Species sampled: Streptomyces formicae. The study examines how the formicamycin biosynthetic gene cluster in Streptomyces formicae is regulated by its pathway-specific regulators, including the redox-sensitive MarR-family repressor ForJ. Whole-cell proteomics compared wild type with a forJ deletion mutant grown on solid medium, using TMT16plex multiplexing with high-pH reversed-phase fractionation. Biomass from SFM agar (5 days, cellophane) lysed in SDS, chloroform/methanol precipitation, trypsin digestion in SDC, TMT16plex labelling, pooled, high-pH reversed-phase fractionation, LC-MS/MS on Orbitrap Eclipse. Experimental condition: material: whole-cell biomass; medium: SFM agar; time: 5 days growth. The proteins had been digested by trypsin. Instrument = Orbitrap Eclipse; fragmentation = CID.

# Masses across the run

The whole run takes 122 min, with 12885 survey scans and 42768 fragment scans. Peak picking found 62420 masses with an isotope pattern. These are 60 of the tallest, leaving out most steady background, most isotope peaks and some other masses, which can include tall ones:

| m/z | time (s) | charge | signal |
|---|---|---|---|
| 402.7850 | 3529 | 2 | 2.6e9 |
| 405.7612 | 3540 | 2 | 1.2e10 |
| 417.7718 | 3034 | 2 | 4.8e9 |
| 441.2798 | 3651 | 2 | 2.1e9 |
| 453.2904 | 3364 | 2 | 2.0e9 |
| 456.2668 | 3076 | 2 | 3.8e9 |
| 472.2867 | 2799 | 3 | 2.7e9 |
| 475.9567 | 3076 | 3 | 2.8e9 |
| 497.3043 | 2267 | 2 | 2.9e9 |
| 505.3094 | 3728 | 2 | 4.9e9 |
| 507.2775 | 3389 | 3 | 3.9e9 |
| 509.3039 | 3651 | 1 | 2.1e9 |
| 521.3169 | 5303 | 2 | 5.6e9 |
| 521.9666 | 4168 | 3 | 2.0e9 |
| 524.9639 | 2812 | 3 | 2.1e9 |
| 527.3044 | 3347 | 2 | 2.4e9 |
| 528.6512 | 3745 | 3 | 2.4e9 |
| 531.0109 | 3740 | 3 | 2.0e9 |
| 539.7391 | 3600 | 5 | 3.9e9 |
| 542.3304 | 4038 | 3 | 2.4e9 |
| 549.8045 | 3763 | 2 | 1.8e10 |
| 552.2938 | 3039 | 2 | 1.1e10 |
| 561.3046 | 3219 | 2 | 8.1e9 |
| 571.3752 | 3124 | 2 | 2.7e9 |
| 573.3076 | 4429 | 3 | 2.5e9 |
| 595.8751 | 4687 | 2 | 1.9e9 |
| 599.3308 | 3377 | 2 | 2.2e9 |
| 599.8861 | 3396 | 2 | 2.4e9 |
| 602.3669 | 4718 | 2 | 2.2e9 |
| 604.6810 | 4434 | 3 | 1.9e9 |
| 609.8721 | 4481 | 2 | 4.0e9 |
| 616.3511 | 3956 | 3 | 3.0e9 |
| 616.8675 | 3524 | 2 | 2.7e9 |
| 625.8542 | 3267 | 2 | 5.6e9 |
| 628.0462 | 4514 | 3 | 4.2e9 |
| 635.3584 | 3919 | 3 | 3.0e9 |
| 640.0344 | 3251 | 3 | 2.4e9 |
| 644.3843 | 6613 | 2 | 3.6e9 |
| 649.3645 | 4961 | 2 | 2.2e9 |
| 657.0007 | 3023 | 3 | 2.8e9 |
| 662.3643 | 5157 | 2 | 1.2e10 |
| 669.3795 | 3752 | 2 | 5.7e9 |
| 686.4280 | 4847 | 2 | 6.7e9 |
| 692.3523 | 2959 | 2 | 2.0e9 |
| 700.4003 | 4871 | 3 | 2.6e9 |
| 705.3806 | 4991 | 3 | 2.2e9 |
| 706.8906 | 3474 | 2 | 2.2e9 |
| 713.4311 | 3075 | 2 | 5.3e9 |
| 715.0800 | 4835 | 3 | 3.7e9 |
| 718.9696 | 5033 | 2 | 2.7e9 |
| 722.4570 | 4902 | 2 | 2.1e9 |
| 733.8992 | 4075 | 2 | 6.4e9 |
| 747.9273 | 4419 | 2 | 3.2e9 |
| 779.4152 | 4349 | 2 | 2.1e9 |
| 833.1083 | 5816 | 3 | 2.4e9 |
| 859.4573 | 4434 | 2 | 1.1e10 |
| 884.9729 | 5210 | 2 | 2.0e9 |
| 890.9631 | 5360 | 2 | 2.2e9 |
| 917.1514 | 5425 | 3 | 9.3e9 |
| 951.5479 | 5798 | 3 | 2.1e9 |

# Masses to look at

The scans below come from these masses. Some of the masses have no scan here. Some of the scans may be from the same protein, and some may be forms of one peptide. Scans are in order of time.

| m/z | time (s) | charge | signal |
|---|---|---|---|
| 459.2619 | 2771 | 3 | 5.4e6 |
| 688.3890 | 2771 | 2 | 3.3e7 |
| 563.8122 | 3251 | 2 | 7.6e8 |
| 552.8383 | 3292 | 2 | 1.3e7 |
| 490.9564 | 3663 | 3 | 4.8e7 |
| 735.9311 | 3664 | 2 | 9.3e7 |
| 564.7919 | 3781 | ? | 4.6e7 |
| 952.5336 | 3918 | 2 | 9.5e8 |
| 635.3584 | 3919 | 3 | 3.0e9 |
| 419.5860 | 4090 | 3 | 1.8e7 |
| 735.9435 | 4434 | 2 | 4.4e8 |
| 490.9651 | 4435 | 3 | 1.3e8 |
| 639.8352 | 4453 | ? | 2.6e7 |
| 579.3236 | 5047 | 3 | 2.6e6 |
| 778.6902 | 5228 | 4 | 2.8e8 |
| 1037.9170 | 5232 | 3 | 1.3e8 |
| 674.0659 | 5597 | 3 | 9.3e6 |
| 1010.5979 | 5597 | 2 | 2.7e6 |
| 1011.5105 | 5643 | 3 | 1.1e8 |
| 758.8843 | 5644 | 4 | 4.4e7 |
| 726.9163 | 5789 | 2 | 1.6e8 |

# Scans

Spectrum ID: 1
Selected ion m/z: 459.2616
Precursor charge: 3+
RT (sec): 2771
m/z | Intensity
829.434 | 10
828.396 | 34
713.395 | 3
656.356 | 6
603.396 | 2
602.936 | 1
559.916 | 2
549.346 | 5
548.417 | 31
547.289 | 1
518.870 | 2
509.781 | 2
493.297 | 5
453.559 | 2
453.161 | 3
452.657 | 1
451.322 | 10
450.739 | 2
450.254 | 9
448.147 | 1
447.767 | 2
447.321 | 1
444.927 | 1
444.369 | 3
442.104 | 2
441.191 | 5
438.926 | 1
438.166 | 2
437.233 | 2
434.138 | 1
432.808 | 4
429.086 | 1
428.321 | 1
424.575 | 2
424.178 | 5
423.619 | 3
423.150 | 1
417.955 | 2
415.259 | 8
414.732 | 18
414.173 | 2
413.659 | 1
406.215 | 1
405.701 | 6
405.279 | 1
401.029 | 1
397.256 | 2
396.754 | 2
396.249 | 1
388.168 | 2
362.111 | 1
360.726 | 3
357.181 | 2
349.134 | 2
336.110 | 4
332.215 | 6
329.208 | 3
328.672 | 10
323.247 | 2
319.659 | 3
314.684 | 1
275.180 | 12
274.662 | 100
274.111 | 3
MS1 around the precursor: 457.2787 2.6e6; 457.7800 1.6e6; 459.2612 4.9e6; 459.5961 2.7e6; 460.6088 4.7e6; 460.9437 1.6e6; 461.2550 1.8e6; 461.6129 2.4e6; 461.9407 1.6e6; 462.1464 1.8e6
Sequence: [+304.2071]-STYGDPK[+304.2071]
Posterior probability: 0.99
From: Vitamin B12 ABC transporter, B12-binding component BtuF (KY5_3634, A0A291QAK3)
What each peak is:
ion	m/z
y1	451.322
y3^2	332.215
y4^2	360.726
b2	493.297
b3	656.356
b4	713.395
b5	828.396

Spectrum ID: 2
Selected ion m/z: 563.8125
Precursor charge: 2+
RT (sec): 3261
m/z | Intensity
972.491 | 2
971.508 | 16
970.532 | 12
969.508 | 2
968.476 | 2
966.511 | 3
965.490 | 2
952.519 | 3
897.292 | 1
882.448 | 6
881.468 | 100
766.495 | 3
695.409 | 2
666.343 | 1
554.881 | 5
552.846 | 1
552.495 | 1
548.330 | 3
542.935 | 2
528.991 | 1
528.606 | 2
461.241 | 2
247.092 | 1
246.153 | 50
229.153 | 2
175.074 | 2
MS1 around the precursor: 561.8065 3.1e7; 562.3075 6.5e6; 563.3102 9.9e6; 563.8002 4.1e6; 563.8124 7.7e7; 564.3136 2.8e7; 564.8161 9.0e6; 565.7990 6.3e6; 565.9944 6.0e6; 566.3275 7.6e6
Sequence: [+304.2071]-GVSFADAR
Posterior probability: 0.98
From: Cytochrome (KY5_7053c, A0A291QK38)
What each peak is:
ion	m/z
y2	246.153
y6	666.343
b3	548.330
b4	695.409
b6	881.468
b7	952.519

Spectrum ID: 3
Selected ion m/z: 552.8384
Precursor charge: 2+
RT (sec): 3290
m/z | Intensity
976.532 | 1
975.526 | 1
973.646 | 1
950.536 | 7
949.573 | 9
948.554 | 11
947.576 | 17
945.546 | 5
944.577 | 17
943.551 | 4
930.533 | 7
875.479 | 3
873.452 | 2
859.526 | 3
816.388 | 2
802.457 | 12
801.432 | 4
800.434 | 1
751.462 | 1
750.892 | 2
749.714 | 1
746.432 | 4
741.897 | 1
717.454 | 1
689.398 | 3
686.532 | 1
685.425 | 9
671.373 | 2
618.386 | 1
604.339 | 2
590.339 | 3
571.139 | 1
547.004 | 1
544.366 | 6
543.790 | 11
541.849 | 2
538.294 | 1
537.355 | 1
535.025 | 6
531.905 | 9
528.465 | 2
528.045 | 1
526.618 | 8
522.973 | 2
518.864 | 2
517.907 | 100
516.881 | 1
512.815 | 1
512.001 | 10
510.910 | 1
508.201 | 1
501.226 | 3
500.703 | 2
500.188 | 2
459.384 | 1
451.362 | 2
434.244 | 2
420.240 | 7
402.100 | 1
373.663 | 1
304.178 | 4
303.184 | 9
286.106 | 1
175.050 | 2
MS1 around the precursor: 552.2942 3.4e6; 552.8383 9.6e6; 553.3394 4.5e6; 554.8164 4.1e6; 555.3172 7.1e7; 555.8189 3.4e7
Sequence: [+304.2071]-DAVVGIAR
Posterior probability: 0.90
From: DNA gyrase subunit A (gyrA, A0ABY3WC00)
What each peak is:
ion	m/z
y7	685.425
b1	420.240
b3	590.339
b4	689.398
b5	746.432
b6	859.526
b7	930.533
b4-H2O	671.373

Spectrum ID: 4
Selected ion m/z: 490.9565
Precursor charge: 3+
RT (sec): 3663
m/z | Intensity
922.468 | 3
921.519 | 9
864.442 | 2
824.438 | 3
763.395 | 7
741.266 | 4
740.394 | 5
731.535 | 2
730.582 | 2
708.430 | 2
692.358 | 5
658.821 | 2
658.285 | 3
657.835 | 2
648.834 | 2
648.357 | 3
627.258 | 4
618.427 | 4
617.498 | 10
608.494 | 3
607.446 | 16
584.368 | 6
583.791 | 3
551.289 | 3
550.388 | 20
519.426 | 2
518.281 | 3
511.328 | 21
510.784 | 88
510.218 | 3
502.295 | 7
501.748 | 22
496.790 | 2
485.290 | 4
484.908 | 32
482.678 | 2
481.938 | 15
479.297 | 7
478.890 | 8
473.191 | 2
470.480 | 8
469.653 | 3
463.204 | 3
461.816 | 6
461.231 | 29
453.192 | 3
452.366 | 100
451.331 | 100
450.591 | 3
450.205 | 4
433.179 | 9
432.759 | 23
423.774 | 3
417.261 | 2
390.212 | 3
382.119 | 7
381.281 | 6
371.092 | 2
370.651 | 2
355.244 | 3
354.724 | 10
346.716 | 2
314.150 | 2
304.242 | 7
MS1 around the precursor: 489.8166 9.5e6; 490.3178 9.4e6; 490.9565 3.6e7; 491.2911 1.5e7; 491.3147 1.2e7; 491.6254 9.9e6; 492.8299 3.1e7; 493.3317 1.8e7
Sequence: [+304.2071]-GSGWATGVK[+304.2071]
Posterior probability: 0.99
From: Alkaline phosphatase (KY5_4199c, A0A291QCJ4)
What each peak is:
ion	m/z
y1	451.331
y2	550.388
y4	708.430
y4^2	354.724
b4	692.358
b5	763.395
b6	864.442
p-NH3^3	485.290

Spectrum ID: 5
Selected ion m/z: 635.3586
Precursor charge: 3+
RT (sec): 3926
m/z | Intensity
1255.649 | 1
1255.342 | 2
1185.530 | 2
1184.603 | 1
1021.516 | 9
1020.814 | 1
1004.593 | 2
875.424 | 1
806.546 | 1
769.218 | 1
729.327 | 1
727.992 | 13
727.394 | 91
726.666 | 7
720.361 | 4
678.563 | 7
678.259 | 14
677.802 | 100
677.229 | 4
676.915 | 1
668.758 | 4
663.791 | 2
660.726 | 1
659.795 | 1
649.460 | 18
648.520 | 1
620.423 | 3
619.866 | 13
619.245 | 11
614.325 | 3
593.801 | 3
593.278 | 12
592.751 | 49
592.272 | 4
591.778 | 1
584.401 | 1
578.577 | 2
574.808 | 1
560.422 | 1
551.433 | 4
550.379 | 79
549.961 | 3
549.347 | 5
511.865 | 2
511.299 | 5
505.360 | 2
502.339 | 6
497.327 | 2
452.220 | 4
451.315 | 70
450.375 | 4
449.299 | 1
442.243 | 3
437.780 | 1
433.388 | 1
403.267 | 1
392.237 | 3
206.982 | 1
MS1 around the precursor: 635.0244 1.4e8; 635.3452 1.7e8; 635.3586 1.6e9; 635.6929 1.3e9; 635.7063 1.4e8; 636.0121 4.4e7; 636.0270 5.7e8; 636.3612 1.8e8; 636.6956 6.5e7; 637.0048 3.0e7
Sequence: [+304.2071]-SLGENSEYAVVK[+304.2071]
Posterior probability: 0.99
From: Large ribosomal subunit protein uL10 (rplJ, A0A291QDV6)
What each peak is:
ion	m/z
y1	451.315
y2	550.379
y3	649.460
b1	392.237
b7	1021.516
b8	1184.603
b9	1255.649
b6-NH3	875.424

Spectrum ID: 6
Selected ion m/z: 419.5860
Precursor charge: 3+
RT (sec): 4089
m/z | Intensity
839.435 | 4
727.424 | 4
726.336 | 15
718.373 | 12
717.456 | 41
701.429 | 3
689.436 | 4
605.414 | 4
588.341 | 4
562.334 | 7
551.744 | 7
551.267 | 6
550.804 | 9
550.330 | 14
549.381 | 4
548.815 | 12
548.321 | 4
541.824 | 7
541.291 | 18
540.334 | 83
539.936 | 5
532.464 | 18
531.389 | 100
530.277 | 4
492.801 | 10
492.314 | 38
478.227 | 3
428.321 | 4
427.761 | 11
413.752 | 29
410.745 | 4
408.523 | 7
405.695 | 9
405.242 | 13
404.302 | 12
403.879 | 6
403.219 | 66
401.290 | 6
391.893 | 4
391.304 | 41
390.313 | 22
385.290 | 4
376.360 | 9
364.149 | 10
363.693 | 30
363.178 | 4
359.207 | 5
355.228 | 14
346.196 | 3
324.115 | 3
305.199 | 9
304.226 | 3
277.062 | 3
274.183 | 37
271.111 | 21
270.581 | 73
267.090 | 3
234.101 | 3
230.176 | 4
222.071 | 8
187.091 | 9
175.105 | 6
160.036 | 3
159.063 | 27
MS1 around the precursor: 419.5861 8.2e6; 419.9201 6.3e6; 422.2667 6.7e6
Sequence: [+304.2071]-LLWHEVR
Posterior probability: 0.99
From: Phytoene dehydrogenase (KY5_2084, A0A291Q667)
What each peak is:
ion	m/z
y2	274.183
y3	403.219
y5	726.336
y5^2	363.693
y6	839.435
b2	531.389
b3	717.456
b4^2	427.761
b6^2	541.824
a1	390.313
a3	689.436

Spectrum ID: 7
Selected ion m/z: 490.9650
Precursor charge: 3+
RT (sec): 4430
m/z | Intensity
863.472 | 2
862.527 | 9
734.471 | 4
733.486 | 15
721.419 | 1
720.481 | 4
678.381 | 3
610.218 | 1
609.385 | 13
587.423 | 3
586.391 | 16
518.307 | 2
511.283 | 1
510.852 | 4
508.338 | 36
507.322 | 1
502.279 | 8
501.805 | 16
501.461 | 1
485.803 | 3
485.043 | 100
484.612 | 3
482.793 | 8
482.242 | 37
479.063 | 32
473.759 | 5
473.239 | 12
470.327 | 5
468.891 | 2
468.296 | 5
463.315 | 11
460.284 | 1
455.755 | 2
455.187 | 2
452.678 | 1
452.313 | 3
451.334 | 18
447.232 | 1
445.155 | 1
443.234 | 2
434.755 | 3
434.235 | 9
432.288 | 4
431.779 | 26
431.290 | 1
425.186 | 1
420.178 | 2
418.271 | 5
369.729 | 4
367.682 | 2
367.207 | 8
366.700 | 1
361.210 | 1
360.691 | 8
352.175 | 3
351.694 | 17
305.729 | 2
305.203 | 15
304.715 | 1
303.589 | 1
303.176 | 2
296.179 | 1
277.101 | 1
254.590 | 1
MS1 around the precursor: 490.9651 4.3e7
Sequence: [+304.2071]-LPAFETGK[+304.2071]
Posterior probability: 0.99
From: Transketolase (KY5_1859, A0A291Q5W8)
What each peak is:
ion	m/z
y1	451.334
y2	508.338
y3	609.385
y3^2	305.203
y4^2	369.729
b3	586.391
b4	733.486
b5	862.527
y4-NH3	721.419
y4-NH3^2	361.210
y5-H2O^2	434.235
y5-NH3^2	434.755
y7-H2O^2	518.307

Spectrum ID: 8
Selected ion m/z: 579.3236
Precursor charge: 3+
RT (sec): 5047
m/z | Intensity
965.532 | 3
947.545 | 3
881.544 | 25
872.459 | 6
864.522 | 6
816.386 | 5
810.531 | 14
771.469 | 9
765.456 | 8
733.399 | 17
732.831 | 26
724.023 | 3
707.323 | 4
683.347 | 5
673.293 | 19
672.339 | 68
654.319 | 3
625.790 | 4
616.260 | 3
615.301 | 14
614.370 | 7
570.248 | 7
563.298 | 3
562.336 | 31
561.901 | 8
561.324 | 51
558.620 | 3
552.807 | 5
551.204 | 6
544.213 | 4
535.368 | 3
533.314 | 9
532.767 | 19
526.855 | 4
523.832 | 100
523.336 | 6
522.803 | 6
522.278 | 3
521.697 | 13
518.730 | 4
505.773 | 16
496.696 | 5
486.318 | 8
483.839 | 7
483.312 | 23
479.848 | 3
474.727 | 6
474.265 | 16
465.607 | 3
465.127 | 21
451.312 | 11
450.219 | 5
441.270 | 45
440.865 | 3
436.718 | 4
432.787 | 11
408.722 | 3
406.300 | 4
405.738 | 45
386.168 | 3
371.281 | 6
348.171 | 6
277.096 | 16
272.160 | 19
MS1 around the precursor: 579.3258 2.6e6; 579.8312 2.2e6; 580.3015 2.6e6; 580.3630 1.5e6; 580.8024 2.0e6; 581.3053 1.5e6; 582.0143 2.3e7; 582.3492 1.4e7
Sequence: [+304.2071]-LAFEVTVGEDVPR
Posterior probability: 0.65
Other candidates: another sequence or form - 0.35
From: Circadian input-output histidine kinase CikA (KY5_2675, A0A291Q895), if the peptide is right
What each peak is:
ion	m/z
y5	615.301
y6	672.339
y8	872.459
y8^2	436.718
b4	765.456
b5	864.522
y6-H2O	654.319
b6-H2O	947.545

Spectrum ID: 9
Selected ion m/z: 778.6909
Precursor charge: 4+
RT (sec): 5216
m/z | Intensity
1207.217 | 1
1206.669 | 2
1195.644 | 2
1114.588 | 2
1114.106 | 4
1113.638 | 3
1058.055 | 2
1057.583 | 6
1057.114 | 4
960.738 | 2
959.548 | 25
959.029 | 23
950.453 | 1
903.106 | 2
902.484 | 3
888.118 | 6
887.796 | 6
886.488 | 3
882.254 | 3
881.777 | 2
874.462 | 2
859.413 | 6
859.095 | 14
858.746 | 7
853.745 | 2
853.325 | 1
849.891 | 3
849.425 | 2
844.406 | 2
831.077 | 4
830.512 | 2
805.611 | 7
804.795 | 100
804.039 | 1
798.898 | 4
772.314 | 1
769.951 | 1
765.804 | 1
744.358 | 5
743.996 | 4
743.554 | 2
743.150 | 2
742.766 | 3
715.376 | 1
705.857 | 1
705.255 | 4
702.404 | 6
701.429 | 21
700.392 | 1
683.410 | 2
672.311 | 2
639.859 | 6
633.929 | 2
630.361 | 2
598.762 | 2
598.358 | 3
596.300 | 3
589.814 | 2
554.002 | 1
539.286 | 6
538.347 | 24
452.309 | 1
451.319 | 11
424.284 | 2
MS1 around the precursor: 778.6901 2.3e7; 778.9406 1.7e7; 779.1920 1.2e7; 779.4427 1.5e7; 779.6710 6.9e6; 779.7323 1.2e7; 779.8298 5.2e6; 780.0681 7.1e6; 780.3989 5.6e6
Sequence: [+304.2071]-FDITTDK[+304.2071]TESGLPVLNAYSK[+304.2071]
Posterior probability: 0.90
From: Aminopeptidase N (KY5_7107c, A0A291QL00)
What each peak is:
ion	m/z
y1	451.319
y2	538.347
y3	701.429
y5	886.488
y8^2	598.358
y10^2	683.410
b11^2	902.484
b12^2	959.029
b14^2	1057.114
b15^2	1113.638
a1	424.284

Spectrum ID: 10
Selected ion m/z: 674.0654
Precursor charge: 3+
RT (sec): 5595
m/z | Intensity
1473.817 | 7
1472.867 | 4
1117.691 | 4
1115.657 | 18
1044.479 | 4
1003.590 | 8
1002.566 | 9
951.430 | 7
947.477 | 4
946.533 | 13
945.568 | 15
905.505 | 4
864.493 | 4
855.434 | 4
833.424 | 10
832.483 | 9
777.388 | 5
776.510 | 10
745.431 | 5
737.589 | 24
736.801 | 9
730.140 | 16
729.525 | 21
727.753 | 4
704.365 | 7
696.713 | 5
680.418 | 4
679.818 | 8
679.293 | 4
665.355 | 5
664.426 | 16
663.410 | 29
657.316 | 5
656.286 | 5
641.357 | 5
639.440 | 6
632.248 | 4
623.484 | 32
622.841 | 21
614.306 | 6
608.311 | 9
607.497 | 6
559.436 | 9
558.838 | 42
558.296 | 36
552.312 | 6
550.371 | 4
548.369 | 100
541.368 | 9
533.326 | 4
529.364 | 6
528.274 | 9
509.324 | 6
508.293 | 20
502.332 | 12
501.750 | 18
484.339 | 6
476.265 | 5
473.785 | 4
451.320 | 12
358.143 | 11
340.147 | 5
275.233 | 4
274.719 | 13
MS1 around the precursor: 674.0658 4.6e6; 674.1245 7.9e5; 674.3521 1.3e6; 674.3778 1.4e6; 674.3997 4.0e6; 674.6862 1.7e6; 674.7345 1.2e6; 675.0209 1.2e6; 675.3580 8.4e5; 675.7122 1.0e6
Sequence: [+304.2071]-VEEGLLGIELDPK[+304.2071]
Posterior probability: 0.99
From: Cytochrome (KY5_7053c, A0A291QK38)
What each peak is:
ion	m/z
y1	451.320
y2	548.369
y3	663.410
y4	776.510
y5	905.505
b2	533.326
b5	832.483
b6	945.568
b7	1002.566
b8	1115.657
b11	1472.867

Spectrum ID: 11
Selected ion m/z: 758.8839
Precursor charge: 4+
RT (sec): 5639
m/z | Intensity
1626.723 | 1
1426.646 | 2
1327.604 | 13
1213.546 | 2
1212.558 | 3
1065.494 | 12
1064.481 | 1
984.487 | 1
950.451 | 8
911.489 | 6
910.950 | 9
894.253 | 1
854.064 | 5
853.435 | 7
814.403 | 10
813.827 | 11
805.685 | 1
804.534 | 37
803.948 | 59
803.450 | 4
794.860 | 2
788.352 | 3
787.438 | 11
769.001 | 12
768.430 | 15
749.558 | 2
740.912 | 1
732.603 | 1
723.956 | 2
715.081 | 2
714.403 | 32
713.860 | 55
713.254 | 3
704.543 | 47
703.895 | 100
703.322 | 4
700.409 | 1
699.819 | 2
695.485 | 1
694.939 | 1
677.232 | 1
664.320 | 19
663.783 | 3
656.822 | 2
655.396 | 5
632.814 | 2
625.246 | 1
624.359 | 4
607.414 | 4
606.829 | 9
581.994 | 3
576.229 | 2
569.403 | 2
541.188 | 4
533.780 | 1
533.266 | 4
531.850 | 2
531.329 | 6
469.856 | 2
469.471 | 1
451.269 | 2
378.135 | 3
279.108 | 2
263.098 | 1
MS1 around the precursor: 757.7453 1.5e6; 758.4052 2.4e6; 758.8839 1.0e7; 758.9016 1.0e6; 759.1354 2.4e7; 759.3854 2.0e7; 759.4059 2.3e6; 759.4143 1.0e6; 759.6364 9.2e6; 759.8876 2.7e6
Sequence: [+304.2071]-DGFYYDFDVAEPFTPEDLK[+304.2071]R
Posterior probability: 0.99
From: Threonine--tRNA ligase (thrS, A0A291Q4A5)
What each peak is:
ion	m/z
y2	607.414
y6^2	531.329
y8^2	655.396
y9^2	703.895
y10^2	768.430
y11^2	803.948
y14^2	984.487
b5	950.451
b6	1065.494
b7	1212.558
b8	1327.604
b9	1426.646
b11	1626.723
DFD internal	378.135
YDFD internal	541.188
b7 13C	1213.546

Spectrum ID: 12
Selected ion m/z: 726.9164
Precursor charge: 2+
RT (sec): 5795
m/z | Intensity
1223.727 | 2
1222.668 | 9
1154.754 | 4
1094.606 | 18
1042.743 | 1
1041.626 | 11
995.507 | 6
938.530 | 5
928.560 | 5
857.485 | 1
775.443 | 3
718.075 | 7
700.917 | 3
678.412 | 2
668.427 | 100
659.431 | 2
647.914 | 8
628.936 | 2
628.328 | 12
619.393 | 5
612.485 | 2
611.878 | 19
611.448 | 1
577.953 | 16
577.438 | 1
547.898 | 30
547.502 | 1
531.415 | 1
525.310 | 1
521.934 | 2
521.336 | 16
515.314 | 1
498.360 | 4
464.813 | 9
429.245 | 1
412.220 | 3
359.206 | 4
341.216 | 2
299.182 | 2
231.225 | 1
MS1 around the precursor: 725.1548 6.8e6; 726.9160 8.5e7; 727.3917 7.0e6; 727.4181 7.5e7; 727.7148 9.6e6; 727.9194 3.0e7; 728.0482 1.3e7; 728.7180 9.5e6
Sequence: [+304.2071]-LIDEYGVQLV
Posterior probability: 0.90
From: Outer membrane stress sensor protease DegS (KY5_2774, A0A291Q840)
What each peak is:
ion	m/z
y5	515.314
b4	775.443
b5	938.530
b6	995.507
b7	1094.606
b8	1222.668
y3-H2O	341.216

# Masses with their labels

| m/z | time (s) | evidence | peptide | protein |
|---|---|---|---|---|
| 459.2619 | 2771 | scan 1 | [+304.2071]-STYGDPK[+304.2071] | Vitamin B12 ABC transporter, B12-binding component BtuF (A0A291QAK3) |
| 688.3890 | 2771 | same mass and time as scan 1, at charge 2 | [+304.2071]-STYGDPK[+304.2071] | Vitamin B12 ABC transporter, B12-binding component BtuF (A0A291QAK3) |
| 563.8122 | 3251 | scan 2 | [+304.2071]-GVSFADAR | Cytochrome (A0A291QK38) |
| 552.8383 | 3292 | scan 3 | [+304.2071]-DAVVGIAR | gyrA |
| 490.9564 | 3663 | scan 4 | [+304.2071]-GSGWATGVK[+304.2071] | Alkaline phosphatase (A0A291QCJ4) |
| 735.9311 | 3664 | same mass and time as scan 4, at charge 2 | [+304.2071]-GSGWATGVK[+304.2071] | Alkaline phosphatase (A0A291QCJ4) |
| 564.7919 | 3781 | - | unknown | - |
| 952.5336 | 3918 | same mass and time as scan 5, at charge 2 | [+304.2071]-SLGENSEYAVVK[+304.2071] | rplJ |
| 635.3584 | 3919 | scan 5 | [+304.2071]-SLGENSEYAVVK[+304.2071] | rplJ |
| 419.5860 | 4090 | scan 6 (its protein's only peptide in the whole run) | [+304.2071]-LLWHEVR | Phytoene dehydrogenase (A0A291Q667) (rests on one peptide) |
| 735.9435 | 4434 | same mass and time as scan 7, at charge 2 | [+304.2071]-LPAFETGK[+304.2071] | Transketolase (A0A291Q5W8) |
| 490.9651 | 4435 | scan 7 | [+304.2071]-LPAFETGK[+304.2071] | Transketolase (A0A291Q5W8) |
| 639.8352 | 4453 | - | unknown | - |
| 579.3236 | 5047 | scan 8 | [+304.2071]-LAFEVTVGEDVPR (uncertain) | Circadian input-output histidine kinase CikA (A0A291Q895), if the peptide is right |
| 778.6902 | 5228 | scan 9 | [+304.2071]-FDITTDK[+304.2071]TESGLPVLNAYSK[+304.2071] | Aminopeptidase N (A0A291QL00) |
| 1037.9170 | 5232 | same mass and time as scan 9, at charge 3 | [+304.2071]-FDITTDK[+304.2071]TESGLPVLNAYSK[+304.2071] | Aminopeptidase N (A0A291QL00) |
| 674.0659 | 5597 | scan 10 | [+304.2071]-VEEGLLGIELDPK[+304.2071] | Cytochrome (A0A291QK38) |
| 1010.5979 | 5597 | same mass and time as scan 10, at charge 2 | [+304.2071]-VEEGLLGIELDPK[+304.2071] | Cytochrome (A0A291QK38) |
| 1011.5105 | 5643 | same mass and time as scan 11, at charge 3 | [+304.2071]-DGFYYDFDVAEPFTPEDLK[+304.2071]R | thrS |
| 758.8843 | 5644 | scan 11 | [+304.2071]-DGFYYDFDVAEPFTPEDLK[+304.2071]R | thrS |
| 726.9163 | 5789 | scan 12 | [+304.2071]-LIDEYGVQLV | Outer membrane stress sensor protease DegS (A0A291Q840) |

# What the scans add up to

- Scans 2 and 10: 2 peptides of Cytochrome (KY5_7053c, A0A291QK38). These scans cover residues 343-355 and 455-462 of its 781 residues.